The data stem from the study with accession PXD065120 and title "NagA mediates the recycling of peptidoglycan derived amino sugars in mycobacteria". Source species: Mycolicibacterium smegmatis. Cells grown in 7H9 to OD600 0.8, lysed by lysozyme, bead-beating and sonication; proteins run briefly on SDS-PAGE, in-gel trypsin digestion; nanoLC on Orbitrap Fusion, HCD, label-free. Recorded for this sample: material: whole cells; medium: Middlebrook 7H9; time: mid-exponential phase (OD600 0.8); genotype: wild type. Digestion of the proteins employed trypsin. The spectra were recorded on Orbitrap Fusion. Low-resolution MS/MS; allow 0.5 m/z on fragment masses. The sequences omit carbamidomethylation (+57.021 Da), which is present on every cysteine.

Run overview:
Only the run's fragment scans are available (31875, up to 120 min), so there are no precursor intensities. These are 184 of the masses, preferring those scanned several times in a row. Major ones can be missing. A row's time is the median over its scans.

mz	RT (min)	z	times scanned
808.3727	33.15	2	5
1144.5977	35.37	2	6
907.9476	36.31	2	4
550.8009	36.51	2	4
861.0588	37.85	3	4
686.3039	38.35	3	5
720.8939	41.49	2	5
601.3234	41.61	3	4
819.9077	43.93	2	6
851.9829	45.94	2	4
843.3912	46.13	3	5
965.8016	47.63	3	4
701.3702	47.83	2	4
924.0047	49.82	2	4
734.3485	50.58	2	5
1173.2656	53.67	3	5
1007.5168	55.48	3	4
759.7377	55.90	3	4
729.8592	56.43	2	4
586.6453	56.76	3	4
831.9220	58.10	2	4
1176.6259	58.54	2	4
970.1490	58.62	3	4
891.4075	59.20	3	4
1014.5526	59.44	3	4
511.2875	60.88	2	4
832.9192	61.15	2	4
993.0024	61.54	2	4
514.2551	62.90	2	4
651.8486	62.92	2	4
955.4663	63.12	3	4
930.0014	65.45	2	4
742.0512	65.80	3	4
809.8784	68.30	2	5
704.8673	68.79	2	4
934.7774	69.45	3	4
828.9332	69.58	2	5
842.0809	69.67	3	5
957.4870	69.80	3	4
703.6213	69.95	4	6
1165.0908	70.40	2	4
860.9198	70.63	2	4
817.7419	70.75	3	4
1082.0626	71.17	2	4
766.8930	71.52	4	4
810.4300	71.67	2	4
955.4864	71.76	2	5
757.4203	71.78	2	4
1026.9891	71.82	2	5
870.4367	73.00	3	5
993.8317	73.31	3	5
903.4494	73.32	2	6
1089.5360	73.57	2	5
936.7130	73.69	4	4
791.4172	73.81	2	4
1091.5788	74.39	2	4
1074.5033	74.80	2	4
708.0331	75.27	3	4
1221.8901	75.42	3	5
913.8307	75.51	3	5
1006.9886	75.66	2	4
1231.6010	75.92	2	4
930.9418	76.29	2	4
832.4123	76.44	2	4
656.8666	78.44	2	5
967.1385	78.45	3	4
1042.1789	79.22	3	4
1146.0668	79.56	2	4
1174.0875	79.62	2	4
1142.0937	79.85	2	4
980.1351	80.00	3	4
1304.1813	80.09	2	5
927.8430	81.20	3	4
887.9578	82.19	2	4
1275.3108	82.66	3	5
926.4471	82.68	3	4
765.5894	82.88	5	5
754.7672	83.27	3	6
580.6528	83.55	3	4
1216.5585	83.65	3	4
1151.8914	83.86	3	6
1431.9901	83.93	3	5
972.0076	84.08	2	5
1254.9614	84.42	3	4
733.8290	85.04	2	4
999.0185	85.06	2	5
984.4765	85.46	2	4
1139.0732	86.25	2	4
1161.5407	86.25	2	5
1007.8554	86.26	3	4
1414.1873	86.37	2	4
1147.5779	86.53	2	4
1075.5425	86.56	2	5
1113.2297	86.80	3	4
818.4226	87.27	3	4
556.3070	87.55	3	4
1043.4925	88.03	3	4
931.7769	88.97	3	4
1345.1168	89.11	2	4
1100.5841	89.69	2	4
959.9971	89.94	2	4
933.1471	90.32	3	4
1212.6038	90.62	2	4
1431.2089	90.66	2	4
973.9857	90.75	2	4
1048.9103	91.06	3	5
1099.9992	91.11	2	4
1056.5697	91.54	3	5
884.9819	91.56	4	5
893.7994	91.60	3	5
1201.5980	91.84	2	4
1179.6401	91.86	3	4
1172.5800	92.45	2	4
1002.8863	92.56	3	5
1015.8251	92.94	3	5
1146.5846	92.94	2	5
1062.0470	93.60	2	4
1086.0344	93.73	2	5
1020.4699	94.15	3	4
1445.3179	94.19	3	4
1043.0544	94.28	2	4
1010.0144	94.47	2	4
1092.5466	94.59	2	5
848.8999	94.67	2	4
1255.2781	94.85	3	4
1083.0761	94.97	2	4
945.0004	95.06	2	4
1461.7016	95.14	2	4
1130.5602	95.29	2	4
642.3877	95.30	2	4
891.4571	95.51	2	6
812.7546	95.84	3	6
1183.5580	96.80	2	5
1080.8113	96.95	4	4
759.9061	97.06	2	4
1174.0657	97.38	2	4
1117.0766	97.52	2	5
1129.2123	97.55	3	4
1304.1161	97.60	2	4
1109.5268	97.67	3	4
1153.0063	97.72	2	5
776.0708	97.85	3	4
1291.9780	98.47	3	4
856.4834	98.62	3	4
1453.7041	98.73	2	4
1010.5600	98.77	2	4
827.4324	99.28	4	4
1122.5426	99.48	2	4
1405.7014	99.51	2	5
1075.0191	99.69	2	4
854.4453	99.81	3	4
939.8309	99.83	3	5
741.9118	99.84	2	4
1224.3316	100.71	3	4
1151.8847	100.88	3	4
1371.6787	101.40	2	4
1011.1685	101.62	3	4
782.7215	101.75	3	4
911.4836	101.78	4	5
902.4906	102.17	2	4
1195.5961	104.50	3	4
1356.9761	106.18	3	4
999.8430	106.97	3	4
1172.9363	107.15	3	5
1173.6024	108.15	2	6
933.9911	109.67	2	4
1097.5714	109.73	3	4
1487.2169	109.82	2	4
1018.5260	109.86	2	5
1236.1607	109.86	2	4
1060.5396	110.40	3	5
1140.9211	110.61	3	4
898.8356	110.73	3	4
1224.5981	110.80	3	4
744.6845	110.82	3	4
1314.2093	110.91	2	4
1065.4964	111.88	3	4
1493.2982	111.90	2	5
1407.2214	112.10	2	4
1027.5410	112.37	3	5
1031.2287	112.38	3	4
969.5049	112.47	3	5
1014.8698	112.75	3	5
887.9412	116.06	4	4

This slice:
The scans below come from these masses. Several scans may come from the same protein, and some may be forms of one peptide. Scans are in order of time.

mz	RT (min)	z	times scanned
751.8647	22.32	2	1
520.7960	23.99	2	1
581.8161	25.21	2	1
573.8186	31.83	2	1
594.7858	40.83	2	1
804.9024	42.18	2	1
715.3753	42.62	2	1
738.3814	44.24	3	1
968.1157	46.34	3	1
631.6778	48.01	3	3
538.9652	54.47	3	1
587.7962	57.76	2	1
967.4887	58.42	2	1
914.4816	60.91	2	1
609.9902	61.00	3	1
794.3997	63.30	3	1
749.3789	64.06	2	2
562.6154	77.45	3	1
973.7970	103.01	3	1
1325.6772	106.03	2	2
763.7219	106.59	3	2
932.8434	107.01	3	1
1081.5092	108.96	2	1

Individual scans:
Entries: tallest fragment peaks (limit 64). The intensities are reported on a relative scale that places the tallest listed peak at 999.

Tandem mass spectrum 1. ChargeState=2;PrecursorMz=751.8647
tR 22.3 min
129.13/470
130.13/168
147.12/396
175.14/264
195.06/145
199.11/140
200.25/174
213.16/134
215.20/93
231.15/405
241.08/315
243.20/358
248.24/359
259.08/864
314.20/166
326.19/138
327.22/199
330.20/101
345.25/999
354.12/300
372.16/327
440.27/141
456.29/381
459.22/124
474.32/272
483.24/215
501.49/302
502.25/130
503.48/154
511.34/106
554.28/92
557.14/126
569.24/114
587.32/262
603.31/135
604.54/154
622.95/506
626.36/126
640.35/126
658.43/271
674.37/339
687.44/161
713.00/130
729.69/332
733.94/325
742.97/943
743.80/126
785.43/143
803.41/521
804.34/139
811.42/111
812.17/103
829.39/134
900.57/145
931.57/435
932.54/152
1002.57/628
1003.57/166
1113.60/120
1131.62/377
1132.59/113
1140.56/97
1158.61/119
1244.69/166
Fragment annotation:
* 129.13 = y1-H2O+
* 147.12 = y1+
* 231.15 = a2+
* 241.08 = b2-H2O+
* 248.24 = y2+
* 259.08 = b2+
* 327.22 = y3-H2O+
* 345.25 = y3+
* 354.12 = b3-H2O+
* 372.16 = b3+
* 456.29 = y4-H2O+
* 474.32 = y4+
* 483.24 = b4-H2O+
* 554.28 = b5-H2O+
* 603.31 = y5+
* 622.95 = y11++
* 674.37 = y6+
* 687.44 = y12++
* 742.97 = parent-H2O++
* 785.43 = y7-H2O+
* 803.41 = y7+
* 804.34 = y7+ M+1
* 811.42 = b7-H2O+
* 829.39 = b7+
* 900.57 = b8+
* 931.57 = y8+
* 932.54 = y8+ M+1
* 1002.57 = y9+
* 1003.57 = y9+ M+1
* 1113.60 = y10-H2O+
* 1131.62 = y10+
* 1132.59 = y10+ M+1
* 1140.56 = b10-H2O+
* 1158.61 = b10+
* 1244.69 = y11+
First choice: EELEAKEAEEPTK, confident, 99%

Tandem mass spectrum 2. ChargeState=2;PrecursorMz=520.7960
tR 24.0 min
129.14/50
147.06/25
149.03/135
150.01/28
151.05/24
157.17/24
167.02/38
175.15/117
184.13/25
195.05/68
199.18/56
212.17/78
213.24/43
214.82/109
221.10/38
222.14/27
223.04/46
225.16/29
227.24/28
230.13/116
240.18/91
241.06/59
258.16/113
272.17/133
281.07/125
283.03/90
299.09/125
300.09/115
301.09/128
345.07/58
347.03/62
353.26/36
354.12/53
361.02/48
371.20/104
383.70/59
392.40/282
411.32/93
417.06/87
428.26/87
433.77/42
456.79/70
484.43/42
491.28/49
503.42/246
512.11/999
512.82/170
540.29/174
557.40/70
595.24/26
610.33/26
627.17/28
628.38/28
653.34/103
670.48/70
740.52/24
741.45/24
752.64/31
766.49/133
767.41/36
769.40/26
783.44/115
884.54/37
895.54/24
Fragment annotation:
* 157.17 = y1-H2O+
* 175.15 = y1+
* 230.13 = a2+
* 240.18 = b2-H2O+
* 258.16 = b2+
* 272.17 = y2+
* 353.26 = b3-H2O+
* 354.12 = b3-NH3+
* 371.20 = b3+
* 392.40 = y6++
* 411.32 = y3-NH3+
* 428.26 = y3+
* 456.79 = y7++
* 512.11 = parent-H2O++
* 540.29 = y4-NH3+
* 557.40 = y4+
* 595.24 = b5-H2O+
* 653.34 = y5-NH3+
* 670.48 = y5+
* 766.49 = y6-NH3+
* 767.41 = y6-NH3+ M+1
* 769.40 = b6+
* 783.44 = y6+
* 895.54 = y7-NH3+
First choice: QELIERPR, confident, 99%

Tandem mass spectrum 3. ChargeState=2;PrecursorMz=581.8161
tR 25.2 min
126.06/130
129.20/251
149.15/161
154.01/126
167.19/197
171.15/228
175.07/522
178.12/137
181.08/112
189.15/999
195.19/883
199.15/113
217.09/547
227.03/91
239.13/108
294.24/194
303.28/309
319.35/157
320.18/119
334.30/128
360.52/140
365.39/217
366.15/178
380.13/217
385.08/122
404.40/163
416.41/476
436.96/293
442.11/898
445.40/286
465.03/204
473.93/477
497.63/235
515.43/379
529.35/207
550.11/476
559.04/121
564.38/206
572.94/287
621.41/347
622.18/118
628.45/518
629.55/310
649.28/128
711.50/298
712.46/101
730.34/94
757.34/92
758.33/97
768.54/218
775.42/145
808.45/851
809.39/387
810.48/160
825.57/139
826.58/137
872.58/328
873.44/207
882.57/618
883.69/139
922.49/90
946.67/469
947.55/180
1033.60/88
Fragment annotation:
* 175.07 = y1+
* 189.15 = a2+
* 199.15 = b2-H2O+
* 217.09 = b2+
* 303.28 = y2+
* 416.41 = y3+
* 445.40 = y8++
* 473.93 = y9++
* 515.43 = y4+
* 572.94 = parent-H2O++
* 628.45 = y5+
* 775.42 = y6+
* 946.67 = y9+
* 947.55 = y9+ M+1
First choice: SEGGGM(+15.99)LVLKR, confident, 99%

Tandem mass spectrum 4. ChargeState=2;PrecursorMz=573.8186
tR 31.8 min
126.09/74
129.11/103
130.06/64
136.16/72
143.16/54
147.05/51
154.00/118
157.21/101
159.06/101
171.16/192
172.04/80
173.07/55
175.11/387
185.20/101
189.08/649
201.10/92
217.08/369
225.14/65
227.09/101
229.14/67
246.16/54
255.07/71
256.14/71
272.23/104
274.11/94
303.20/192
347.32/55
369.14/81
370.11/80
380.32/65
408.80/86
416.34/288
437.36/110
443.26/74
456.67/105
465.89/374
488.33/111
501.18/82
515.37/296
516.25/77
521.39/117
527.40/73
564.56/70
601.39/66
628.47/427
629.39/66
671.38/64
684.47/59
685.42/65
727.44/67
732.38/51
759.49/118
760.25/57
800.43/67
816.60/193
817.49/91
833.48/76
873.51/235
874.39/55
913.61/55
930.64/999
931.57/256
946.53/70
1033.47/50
Against scan 3, this peptide measures about 16.00 Da lighter. Recurring here: that scan's b2+, y1+, y2+, y3+, y4+ and y5+. Shifted by that mass, divided by the ion's charge: scan 3's y6+ to 759.49, y8++ to 437.36, y9+ to 930.64, y9++ to 465.89.
Fragment annotation:
* 175.11 = y1+
* 189.08 = a2+
* 217.08 = b2+
* 246.16 = a3+
* 274.11 = b3+
* 303.20 = y2+
* 380.32 = y6++
* 408.80 = y7++
* 416.34 = y3+
* 437.36 = y8++
* 465.89 = y9++
* 501.18 = b6-H2O+
* 515.37 = y4+
* 516.25 = y4+ M+1
* 521.39 = y10-H2O++
* 628.47 = y5+
* 629.39 = y5+ M+1
* 759.49 = y6+
* 816.60 = y7+
* 817.49 = y7+ M+1
* 873.51 = y8+
* 874.39 = y8+ M+1
* 913.61 = y9-NH3+
* 930.64 = y9+
* 931.57 = y9+ M+1
First choice: SEGGGMLVLKR, confident, 99%

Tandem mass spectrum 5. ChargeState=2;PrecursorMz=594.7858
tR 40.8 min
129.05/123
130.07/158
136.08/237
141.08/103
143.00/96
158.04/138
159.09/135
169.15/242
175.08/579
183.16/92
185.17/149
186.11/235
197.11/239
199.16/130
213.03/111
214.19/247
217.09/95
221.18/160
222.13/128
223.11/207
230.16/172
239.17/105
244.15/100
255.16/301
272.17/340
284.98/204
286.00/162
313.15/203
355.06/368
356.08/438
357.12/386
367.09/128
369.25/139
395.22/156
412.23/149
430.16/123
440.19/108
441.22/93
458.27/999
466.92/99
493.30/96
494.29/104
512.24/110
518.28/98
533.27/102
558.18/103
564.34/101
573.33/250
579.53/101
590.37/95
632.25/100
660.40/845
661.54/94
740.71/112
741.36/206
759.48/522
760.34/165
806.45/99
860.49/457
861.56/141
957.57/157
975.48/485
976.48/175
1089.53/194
Fragment annotation:
* 159.09 = imm. W
* 175.08 = y1+
* 186.11 = a2+
* 197.11 = b2-NH3+
* 214.19 = b2+
* 255.16 = y2-NH3+
* 272.17 = y2+
* 412.23 = b4-H2O+
* 430.16 = b4+
* 440.19 = y3-H2O+
* 458.27 = y3+
* 512.24 = b5-NH3+
* 573.33 = y4+
* 660.40 = y5+
* 661.54 = y5+ M+1
* 741.36 = y6-H2O+
* 759.48 = y6+
* 760.34 = y6+ M+1
* 860.49 = y7+
* 861.56 = y7+ M+1
* 975.48 = y8+
* 976.48 = y8+ M+1
* 1089.53 = y9+
First choice: VNDTVSDWPR, confident, 99%

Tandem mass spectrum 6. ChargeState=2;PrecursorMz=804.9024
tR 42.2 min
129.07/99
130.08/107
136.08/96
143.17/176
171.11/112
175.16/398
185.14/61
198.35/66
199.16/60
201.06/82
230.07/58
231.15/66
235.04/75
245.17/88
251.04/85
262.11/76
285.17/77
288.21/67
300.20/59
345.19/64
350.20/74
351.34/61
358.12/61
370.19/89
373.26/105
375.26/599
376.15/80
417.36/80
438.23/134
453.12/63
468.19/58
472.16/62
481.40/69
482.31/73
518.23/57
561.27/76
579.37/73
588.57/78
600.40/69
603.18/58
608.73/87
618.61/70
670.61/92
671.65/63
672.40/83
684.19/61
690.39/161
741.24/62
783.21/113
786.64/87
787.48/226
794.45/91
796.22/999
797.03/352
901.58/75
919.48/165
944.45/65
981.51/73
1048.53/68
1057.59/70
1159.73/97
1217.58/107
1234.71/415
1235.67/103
Fragment annotation:
* 175.16 = y1+
* 245.17 = y2-NH3+
* 262.11 = y2+
* 345.19 = b3-H2O+
* 375.26 = y3+
* 376.15 = y3+ M+1
* 417.36 = b4-NH3+
* 481.40 = y8++
* 518.23 = b5-NH3+
* 561.27 = y5+
* 579.37 = y10-H2O++
* 588.57 = y10++
* 672.40 = y6-H2O+
* 690.39 = y6+
* 787.48 = b7-NH3+
* 796.22 = parent-H2O++
* 901.58 = b8-H2O+
* 919.48 = b8+
* 944.45 = y8-NH3+
* 1048.53 = b9+
* 1057.59 = y9-NH3+
* 1217.58 = b11-NH3+
* 1234.71 = b11+
* 1235.67 = b11+ M+1
First choice: QSFATIRDEADLSR, confident, 99%

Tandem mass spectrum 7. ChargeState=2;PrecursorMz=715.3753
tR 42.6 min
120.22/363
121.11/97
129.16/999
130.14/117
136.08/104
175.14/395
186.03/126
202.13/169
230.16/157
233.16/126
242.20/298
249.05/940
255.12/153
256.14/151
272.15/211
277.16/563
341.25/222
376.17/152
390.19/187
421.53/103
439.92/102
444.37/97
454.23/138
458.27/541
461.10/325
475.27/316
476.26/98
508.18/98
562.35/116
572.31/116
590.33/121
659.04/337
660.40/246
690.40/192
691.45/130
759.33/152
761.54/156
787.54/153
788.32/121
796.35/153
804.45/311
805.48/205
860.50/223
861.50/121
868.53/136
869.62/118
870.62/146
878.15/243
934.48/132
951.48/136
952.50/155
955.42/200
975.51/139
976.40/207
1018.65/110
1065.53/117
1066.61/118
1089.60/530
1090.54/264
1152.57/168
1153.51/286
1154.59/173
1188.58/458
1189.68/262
Against scan 5, the neutral mass is about 241.18 Da heavier. The peaks in common include scan 5's y1+, y2+, y3+, y5+, y6+, y7+, y8+ and y9+.
Fragment annotation:
* 175.14 = y1+
* 242.20 = b2+
* 255.12 = y2-NH3+
* 272.15 = y2+
* 341.25 = b3+
* 458.27 = y3+
* 659.04 = y11++
* 660.40 = y5+
* 759.33 = y6+
* 860.50 = y7+
* 861.50 = y7+ M+1
* 955.42 = b9-NH3+
* 975.51 = y8+
* 1089.60 = y9+
* 1090.54 = y9+ M+1
* 1188.58 = y10+
* 1189.68 = y10+ M+1
First choice: LKVNDTVSDWPR, confident, 99%

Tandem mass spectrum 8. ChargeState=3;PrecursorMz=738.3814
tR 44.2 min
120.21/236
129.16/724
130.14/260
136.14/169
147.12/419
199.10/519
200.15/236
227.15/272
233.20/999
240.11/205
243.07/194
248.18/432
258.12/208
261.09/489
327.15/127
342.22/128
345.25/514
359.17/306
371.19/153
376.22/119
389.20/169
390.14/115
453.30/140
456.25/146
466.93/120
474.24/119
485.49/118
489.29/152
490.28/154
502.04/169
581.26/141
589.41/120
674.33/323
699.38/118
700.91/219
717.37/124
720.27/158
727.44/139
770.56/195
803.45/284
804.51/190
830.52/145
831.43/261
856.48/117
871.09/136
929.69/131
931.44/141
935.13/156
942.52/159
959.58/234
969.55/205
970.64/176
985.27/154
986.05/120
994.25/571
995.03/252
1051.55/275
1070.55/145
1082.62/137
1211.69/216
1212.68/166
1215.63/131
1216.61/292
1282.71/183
Against scan 1, this peptide measures about 710.41 Da heavier. Shared peaks include scan 1's y1+, y2+, y3+, y4+, y6+, y7+ and y8+. Shifted by that mass: that scan's b2+ to 969.55 (b8+ here), b3+ to 1082.62 (b9+ here).
Fragment annotation:
* 129.16 = y1-H2O+
* 147.12 = y1+
* 199.10 = a2+
* 227.15 = b2+
* 248.18 = y2+
* 345.25 = y3+
* 474.24 = y4+
* 485.49 = b8++
* 674.33 = y6+
* 700.91 = y18+++
* 770.56 = b13++
* 803.45 = y7+
* 804.51 = y7+ M+1
* 856.48 = y15-H2O++
* 929.69 = y16++
* 931.44 = y8+
* 935.13 = b16++
* 969.55 = b8+
* 994.25 = y17++
* 1082.62 = b9+
* 1211.69 = b10+
* 1212.68 = b10+ M+1
* 1282.71 = b11+
First choice: LLEQAREELEAKEAEEPTK, confident, 99%

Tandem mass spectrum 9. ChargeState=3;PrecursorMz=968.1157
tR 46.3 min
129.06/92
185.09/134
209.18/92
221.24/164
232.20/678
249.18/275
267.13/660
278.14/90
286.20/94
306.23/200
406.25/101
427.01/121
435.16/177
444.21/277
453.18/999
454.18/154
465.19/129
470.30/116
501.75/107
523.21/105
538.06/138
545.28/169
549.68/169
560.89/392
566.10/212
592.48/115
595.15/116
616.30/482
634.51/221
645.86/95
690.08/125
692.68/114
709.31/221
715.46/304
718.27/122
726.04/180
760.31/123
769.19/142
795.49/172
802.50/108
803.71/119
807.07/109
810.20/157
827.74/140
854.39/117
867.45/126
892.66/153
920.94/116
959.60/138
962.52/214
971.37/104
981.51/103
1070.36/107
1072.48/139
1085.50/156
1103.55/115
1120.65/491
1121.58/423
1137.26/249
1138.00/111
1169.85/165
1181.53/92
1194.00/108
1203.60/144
Fragment annotation:
* 232.20 = y2+
* 249.18 = b2-H2O+
* 267.13 = b2+
* 435.16 = b3-H2O+
* 444.21 = y4+
* 453.18 = b3+
* 454.18 = b3+ M+1
* 545.28 = y5+
* 616.30 = y6+
* 634.51 = y12++
* 690.08 = b12++
* 715.46 = y7+
* 769.19 = b14++
* 892.66 = y18++
* 1103.55 = y11-NH3+
* 1120.65 = y11+ or y22++
First choice: EHWLPAHFTGDSSAVM(+15.99)PGNHVATPDGR, confident, 99%

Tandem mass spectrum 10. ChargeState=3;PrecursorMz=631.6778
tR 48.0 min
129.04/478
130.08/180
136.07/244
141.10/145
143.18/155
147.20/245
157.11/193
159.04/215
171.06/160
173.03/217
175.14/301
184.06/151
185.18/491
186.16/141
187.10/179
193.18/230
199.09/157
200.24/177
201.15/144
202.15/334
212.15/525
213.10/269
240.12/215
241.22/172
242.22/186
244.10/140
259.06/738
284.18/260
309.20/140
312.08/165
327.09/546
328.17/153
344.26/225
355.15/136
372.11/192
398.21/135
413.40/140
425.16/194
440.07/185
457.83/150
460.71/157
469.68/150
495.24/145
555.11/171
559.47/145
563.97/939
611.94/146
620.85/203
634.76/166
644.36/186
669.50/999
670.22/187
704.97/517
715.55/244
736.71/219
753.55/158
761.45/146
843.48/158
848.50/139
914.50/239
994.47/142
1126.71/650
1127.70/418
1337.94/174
Fragment annotation:
* 147.20 = y1+
* 184.06 = b2-H2O+
* 185.18 = b2-NH3+
* 202.15 = b2+
* 242.22 = b3-NH3+
* 259.06 = b3+
* 344.26 = a4+ or y9+++
* 372.11 = b4+
* 457.83 = y8++
* 563.97 = y10++
* 611.94 = y11-H2O++
* 620.85 = y11++
* 644.36 = y5+
* 669.50 = y12++
* 704.97 = y13++
* 715.55 = y6+
* 761.45 = y14++
* 843.48 = y7+
* 914.50 = y8+
* 1126.71 = y10+
* 1127.70 = y10+ M+1
First choice: SNGLLAPNPDAQAEVLRK, confident, 99%

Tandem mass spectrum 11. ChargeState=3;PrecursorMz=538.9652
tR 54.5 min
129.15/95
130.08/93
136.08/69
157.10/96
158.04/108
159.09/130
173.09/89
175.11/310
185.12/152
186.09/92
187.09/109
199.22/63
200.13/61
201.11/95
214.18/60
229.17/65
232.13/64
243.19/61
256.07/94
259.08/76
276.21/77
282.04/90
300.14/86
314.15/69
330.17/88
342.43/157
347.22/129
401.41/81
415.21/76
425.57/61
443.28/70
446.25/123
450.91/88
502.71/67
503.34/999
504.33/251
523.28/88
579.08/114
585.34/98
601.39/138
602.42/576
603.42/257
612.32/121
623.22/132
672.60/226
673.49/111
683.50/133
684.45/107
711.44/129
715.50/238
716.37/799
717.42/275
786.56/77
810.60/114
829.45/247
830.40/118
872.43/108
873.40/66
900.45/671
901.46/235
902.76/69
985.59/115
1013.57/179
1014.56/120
Fragment annotation:
* 175.11 = y1+
* 187.09 = b3++
* 259.08 = y2-NH3+
* 276.21 = y2+
* 330.17 = y3-NH3+
* 347.22 = y3+
* 415.21 = b7++
* 446.25 = y4+
* 503.34 = y5+
* 504.33 = y5+ M+1
* 585.34 = b11++ or y6-NH3+
* 601.39 = b5+
* 602.42 = y6+
* 603.42 = y6+ M+1
* 715.50 = y7+
* 716.37 = b6+
* 717.42 = b6+ M+1
* 786.56 = y8+
* 829.45 = b7+
* 830.40 = b7+ M+1
* 900.45 = b8+
* 901.46 = b8+ M+1
* 1013.57 = b9+
First choice: TRDVEDIAIVGVATR, confident, 99%

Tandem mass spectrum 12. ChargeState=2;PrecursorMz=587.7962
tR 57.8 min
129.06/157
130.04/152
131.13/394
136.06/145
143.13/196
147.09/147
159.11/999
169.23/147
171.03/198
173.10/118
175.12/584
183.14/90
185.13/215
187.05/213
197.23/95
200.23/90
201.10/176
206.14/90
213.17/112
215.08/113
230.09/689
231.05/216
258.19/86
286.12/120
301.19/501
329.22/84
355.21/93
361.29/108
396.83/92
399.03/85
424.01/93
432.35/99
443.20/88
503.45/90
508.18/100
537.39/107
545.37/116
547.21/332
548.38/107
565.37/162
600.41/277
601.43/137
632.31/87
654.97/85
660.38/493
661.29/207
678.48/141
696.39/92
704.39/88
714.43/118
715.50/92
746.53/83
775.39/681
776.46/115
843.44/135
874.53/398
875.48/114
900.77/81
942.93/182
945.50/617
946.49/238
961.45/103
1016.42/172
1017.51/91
Fragment annotation:
* 131.13 = a2+
* 175.12 = y1+
* 230.09 = b3+
* 301.19 = b4+
* 361.29 = y3+
* 547.21 = y4+
* 548.38 = y4+ M+1
* 660.38 = y5+
* 661.29 = y5+ M+1
* 775.39 = y6+
* 776.46 = y6+ M+1
* 874.53 = y7+
* 875.48 = y7+ M+1
* 945.50 = y8+
* 946.49 = y8+ M+1
* 1016.42 = y9+
* 1017.51 = y9+ M+1
First choice: SAAAVDLWADR, confident, 99%

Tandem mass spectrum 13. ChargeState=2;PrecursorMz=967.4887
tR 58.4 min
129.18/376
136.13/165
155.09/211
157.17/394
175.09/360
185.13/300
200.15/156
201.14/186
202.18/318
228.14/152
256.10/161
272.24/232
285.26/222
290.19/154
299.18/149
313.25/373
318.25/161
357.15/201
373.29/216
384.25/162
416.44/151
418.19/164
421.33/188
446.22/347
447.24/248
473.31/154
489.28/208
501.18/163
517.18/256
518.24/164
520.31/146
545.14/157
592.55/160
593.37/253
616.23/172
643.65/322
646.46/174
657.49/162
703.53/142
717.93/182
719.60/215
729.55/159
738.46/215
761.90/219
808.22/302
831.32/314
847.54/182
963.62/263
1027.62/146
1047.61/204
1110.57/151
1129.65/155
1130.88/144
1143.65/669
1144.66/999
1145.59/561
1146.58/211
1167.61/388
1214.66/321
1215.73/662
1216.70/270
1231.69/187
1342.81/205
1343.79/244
Fragment annotation:
* 157.17 = a2+
* 175.09 = y1+
* 185.13 = b2+
* 228.14 = a3+
* 256.10 = b3+
* 285.26 = a4+
* 313.25 = b4+
* 384.25 = a5+
* 421.33 = y3+
* 520.31 = y4+
* 616.23 = y12++
* 657.49 = y5+
* 703.53 = b8+
* 761.90 = y15++
* 1027.62 = y10+
* 1231.69 = y12+
First choice: AIAGVSGFGFGGANAHVVM(+15.99)R, confident, 99%

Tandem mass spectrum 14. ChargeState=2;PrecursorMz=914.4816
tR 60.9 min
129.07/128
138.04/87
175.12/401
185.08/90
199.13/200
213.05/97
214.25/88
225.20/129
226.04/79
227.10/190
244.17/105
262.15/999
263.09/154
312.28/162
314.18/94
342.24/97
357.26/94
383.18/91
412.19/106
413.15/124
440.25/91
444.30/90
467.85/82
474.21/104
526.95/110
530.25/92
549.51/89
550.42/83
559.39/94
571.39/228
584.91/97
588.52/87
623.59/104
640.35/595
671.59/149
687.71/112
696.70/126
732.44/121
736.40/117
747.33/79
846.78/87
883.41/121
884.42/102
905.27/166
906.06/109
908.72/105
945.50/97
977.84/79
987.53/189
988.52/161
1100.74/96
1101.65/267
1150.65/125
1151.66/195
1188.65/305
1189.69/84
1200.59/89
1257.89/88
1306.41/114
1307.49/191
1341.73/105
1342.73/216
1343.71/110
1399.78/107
Fragment annotation:
* 175.12 = y1+
* 227.10 = b2-NH3+
* 244.17 = b2+
* 262.15 = y2+
* 357.26 = b3+
* 530.25 = y5-NH3+
* 584.91 = b11++
* 640.35 = b6+
* 736.40 = b7-H2O+
* 747.33 = y7+
* 883.41 = b8+
* 945.50 = y9+
* 1150.65 = b11-H2O+
* 1151.66 = b11-NH3+
* 1188.65 = y11+
* 1189.69 = y11+ M+1
First choice: SRLPADNEVVSLVADSR, confident, 99%

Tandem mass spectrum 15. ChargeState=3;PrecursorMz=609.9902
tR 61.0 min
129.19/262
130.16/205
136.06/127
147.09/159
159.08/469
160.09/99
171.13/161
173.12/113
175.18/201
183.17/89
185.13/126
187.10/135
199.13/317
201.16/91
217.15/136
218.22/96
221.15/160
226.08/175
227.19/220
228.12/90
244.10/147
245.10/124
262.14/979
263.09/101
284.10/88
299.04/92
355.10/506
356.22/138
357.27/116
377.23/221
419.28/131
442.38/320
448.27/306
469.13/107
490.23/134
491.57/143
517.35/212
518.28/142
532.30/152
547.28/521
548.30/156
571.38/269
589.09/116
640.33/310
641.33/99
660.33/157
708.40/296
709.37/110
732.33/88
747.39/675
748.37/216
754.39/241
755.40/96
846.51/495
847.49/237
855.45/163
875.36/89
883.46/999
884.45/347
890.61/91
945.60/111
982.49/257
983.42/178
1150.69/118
Same neutral mass as scan 14, in a different charge state and at about the same time. Recurring here: that scan's b2+, b6+, b8+, y1+, y2+, y7+ and y9+.
Fragment annotation:
* 175.18 = y1+
* 244.10 = b2+
* 262.14 = y2+
* 377.23 = y3+
* 442.38 = b8++
* 448.27 = y4+
* 532.30 = b10-H2O++
* 547.28 = y5+
* 548.30 = y5+ M+1
* 640.33 = b6+
* 660.33 = y6+
* 747.39 = y7+
* 748.37 = y7+ M+1
* 754.39 = b7+
* 755.40 = b7+ M+1
* 846.51 = y8+
* 847.49 = y8+ M+1
* 883.46 = b8+
* 884.45 = b8+ M+1
* 945.60 = y9+
* 982.49 = b9+
* 983.42 = b9+ M+1
First choice: SRLPADNEVVSLVADSR, confident, 99%

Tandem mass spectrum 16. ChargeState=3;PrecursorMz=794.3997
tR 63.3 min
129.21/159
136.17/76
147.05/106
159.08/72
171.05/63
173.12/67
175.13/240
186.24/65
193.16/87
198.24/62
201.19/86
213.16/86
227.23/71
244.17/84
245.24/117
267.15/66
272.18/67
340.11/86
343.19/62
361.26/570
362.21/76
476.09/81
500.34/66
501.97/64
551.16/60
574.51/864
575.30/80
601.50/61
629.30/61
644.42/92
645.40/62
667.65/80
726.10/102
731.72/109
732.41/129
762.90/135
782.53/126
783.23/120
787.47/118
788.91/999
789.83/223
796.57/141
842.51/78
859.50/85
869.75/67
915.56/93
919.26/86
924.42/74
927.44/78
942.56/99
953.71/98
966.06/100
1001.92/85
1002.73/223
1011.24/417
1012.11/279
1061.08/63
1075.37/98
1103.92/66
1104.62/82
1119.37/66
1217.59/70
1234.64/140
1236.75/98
Fragment annotation:
* 175.13 = y1+
* 198.24 = b2-H2O+
* 244.17 = y2-H2O+
* 245.24 = y2-NH3+
* 343.19 = y3-H2O+
* 361.26 = y3+
* 362.21 = y3+ M+1
* 476.09 = y4+
* 574.51 = y10++
* 644.42 = y6+
* 667.65 = y12++
* 731.72 = y13++
* 869.75 = b15++
* 953.71 = b17++
* 1011.24 = b18++
* 1103.92 = b20++
* 1217.59 = b11-NH3+
* 1234.64 = b11+
First choice: QSFATIRDEADLSRFPADVSR, confident, 99%

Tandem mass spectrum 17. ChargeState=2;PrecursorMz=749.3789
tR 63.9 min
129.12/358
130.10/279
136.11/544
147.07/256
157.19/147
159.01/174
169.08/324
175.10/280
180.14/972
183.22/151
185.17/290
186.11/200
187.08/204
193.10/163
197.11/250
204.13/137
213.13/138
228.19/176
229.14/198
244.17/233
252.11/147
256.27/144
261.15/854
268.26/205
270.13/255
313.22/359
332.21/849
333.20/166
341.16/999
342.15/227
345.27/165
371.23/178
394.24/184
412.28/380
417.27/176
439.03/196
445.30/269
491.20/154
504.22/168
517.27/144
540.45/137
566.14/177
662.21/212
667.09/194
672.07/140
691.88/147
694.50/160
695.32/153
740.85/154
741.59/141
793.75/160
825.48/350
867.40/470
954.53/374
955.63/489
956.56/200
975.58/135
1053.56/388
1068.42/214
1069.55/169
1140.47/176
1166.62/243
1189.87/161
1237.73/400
Fragment annotation:
* 129.12 = y1-H2O+
* 136.11 = imm. Y
* 147.07 = y1+
* 261.15 = b2+
* 332.21 = b3+
* 371.23 = y3-H2O+
* 417.27 = a4+
* 445.30 = b4+
* 504.22 = y4+
* 825.48 = y7+
* 954.53 = y8+
* 1053.56 = y9+
* 1166.62 = y10+
* 1237.73 = y11+
First choice: LM(+15.99)ALVEYSADEIK, confident, 99%

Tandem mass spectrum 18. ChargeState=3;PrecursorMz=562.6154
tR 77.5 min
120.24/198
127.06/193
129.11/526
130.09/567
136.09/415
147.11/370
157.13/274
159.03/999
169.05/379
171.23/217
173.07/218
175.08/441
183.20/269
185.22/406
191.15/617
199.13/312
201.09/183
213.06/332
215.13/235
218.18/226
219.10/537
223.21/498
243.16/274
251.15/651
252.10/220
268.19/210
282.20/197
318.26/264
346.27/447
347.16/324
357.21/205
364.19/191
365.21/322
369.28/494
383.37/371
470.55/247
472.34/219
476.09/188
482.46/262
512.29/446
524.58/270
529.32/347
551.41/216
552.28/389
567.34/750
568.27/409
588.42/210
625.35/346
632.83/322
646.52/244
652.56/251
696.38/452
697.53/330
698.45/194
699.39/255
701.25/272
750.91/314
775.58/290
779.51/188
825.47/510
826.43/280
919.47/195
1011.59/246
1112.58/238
Fragment annotation:
* 157.13 = y1-H2O+
* 159.03 = imm. W
* 175.08 = y1+
* 191.15 = a2+
* 201.09 = b2-H2O+
* 219.10 = b2+
* 365.21 = y3-H2O+
* 383.37 = y3+
* 512.29 = y4+
* 625.35 = y5+
* 652.56 = b11++
* 696.38 = y6+
* 825.47 = y7+
* 826.43 = y7+ M+1
* 1011.59 = y8+
* 1112.58 = y9+
First choice: M(+15.99)ALELTWEALEHAR, confident, 99%

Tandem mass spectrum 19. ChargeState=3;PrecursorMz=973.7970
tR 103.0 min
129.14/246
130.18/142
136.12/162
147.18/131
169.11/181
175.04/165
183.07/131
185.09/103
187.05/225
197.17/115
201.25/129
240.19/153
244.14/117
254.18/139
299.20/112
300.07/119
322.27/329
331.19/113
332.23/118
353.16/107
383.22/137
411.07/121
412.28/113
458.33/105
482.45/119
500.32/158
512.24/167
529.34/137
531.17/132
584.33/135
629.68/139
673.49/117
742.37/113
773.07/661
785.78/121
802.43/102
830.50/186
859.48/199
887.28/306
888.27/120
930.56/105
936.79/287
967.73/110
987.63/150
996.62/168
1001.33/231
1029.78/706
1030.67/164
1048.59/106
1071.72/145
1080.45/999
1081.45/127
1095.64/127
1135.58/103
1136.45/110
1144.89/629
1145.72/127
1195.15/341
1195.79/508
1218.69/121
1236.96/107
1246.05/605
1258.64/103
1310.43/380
Fragment annotation:
* 129.14 = b2++
* 136.12 = imm. Y
* 175.04 = y1+
* 240.19 = b2-NH3+
* 322.27 = y2+
* 802.43 = y6+
* 859.48 = y7+
* 887.28 = y15++
* 930.56 = y16++ or b8-NH3+
* 996.62 = y8+
* 1095.64 = y9+
* 1218.69 = b11+
* 1258.64 = y10+
First choice: KQDEVESMISAMAQLYVHGHDLDFR, confident, 99%

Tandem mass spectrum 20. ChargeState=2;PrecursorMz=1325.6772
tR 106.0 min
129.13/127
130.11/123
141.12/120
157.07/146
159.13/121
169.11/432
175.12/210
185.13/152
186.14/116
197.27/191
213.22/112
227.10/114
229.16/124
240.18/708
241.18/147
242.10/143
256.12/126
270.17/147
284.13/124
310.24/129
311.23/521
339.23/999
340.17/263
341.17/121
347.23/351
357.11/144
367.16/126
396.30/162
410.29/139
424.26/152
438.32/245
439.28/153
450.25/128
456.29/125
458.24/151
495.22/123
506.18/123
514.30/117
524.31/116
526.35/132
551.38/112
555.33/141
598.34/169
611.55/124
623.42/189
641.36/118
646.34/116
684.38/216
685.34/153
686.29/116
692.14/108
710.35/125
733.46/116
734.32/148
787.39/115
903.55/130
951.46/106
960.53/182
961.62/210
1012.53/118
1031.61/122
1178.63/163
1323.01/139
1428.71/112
Fragment annotation:
* 141.12 = a2+
* 157.07 = y1-H2O+
* 169.11 = b2+
* 175.12 = y1+
* 240.18 = b3+
* 311.23 = a4+
* 339.23 = b4+
* 347.23 = y3+
* 410.29 = a5+
* 438.32 = b5+
* 495.22 = b6+
* 623.42 = b7+
* 646.34 = y6+
* 710.35 = b8+
* 733.46 = y7+
* 903.55 = y9+
* 960.53 = y10+
* 1031.61 = y11+
* 1178.63 = y12+
* 1428.71 = y14+
First choice: PAAVVGQSLGEAAASYFAGGLSLADATR, confident, 99%

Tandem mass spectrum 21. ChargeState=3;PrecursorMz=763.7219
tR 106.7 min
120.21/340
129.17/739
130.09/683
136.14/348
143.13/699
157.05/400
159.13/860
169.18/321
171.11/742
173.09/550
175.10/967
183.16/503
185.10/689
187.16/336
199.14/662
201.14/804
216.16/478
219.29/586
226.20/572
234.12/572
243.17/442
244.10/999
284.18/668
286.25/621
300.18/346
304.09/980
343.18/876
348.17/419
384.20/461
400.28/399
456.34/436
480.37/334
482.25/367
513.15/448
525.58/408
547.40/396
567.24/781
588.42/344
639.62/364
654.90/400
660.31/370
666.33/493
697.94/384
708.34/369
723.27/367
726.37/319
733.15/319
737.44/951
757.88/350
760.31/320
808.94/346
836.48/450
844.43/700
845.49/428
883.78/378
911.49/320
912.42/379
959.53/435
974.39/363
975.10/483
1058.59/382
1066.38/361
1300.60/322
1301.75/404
Fragment annotation:
* 120.21 = imm. F
* 157.05 = y1-H2O+
* 159.13 = imm. W
* 175.10 = y1+
* 216.16 = a2+
* 244.10 = b2+
* 304.09 = y2+
* 343.18 = b3+
* 660.31 = y5+
* 666.33 = b11++
* 723.27 = b12++
* 757.88 = parent-H2O+++
* 844.43 = y7+
* 845.49 = y7+ M+1
* 959.53 = y8+
* 974.39 = y16++
* 1300.60 = y11+
First choice: NEVFAEWINKVDALIQDER, confident, 99%

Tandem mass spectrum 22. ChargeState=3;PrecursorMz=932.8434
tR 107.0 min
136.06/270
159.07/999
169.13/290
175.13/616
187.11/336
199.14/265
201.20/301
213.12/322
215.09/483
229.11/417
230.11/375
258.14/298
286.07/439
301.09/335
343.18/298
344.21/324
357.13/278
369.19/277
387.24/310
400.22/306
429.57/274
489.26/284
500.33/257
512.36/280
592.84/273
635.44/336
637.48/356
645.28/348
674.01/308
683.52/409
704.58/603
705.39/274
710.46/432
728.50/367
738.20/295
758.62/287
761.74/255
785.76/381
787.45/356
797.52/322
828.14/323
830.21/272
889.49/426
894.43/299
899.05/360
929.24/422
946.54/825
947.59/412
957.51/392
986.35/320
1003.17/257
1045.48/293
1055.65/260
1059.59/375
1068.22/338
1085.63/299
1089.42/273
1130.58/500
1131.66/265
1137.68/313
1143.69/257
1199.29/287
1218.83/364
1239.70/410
Fragment annotation:
* 175.13 = y1+
* 258.14 = b6++
* 301.09 = b4+
* 400.22 = b5+
* 489.26 = y4-NH3+
* 635.44 = b12++
* 704.58 = y6+
* 705.39 = y6+ M+1
* 761.74 = y22+++
* 889.49 = y8+
* 899.05 = y18++
* 946.54 = y9+
* 947.59 = y9+ M+1
* 1059.59 = y10+
* 1130.58 = y11+
* 1131.66 = y11+ M+1
* 1199.29 = y23++
First choice: SAAAVDLWADRLGGAVLAIGNAPTALFR, probable, 90%

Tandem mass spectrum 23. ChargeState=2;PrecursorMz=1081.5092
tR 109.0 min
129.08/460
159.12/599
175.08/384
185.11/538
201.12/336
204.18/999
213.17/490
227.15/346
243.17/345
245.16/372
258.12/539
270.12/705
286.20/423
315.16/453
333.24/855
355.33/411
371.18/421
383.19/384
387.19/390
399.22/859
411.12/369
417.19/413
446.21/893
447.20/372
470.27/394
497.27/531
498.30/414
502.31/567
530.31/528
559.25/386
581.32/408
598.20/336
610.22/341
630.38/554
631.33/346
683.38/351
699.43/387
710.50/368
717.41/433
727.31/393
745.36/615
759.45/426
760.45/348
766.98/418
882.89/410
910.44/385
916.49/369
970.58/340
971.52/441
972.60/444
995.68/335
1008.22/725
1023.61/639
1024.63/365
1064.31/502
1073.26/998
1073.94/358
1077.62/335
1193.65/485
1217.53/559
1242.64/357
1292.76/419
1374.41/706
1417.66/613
Fragment annotation:
* 129.08 = y1-H2O+
* 159.12 = imm. W
* 204.18 = y2+
* 227.15 = b2-H2O+
* 245.16 = b2+
* 333.24 = y3+
* 399.22 = b4-H2O+
* 417.19 = b4+
* 446.21 = y4+
* 447.20 = y4+ M+1
* 530.31 = b5+
* 559.25 = y5+
* 630.38 = y6+
* 727.31 = b7-H2O+
* 745.36 = b7+
* 759.45 = y7+
* 1008.22 = y18++
* 1217.53 = b11+
* 1417.66 = y12+
First choice: FPGDLNTPDEMWEALLEGK, confident, 99%

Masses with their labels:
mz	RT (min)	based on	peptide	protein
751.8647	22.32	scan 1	EELEAKEAEEPTK	pks13
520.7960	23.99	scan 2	QELIERPR	Precorrin-8X methylmutase (A0QZ25)
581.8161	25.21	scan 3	SEGGGM(+15.99)LVLKR	pks13
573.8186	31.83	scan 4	SEGGGMLVLKR	pks13
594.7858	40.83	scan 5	VNDTVSDWPR	pks13
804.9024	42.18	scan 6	QSFATIRDEADLSR	Precorrin-8X methylmutase (A0QZ25)
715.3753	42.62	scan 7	LKVNDTVSDWPR	pks13
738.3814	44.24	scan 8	LLEQAREELEAKEAEEPTK	pks13
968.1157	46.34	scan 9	EHWLPAHFTGDSSAVM(+15.99)PGNHVATPDGR	pks13
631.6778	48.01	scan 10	SNGLLAPNPDAQAEVLRK	pks13
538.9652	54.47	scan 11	TRDVEDIAIVGVATR	pks13
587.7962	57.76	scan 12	SAAAVDLWADR	Precorrin-8X methylmutase (A0QZ25)
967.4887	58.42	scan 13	AIAGVSGFGFGGANAHVVM(+15.99)R	pks13
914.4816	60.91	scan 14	SRLPADNEVVSLVADSR	Precorrin-8X methylmutase (A0QZ25)
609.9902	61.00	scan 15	SRLPADNEVVSLVADSR	Precorrin-8X methylmutase (A0QZ25)
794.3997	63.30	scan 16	QSFATIRDEADLSRFPADVSR	Precorrin-8X methylmutase (A0QZ25)
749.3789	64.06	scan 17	LM(+15.99)ALVEYSADEIK	pks13
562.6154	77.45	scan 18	M(+15.99)ALELTWEALEHAR	pks13
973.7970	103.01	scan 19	KQDEVESMISAMAQLYVHGHDLDFR	pks13
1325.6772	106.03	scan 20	PAAVVGQSLGEAAASYFAGGLSLADATR	pks13
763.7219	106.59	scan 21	NEVFAEWINKVDALIQDER	pks13
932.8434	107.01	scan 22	SAAAVDLWADRLGGAVLAIGNAPTALFR	Precorrin-8X methylmutase (A0QZ25)
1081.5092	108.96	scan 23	FPGDLNTPDEMWEALLEGK	pks13

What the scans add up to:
- Scans 1, 3, 4, 5, 7, 8, 9, 10, 11, 13, 17, 18, 19, 20, 21 and 23: 15 peptides of Polyketide synthase PKS13 (pks13, I7FMV0). These scans cover residues 118-151, 212-225, 357-367, 393-410, 510-521, 526-545, 619-637, 749-767, 816-843, 866-878, 1040-1064 and 1092-1118 of its 1841 residues.
- Scans 2, 6, 12, 14, 15, 16 and 22: 6 peptides of Precorrin-8X methylmutase (MSMEG_3872, A0QZ25). These scans cover residues 14-34, 86-102, 115-142 and 172-179 of its 208 residues.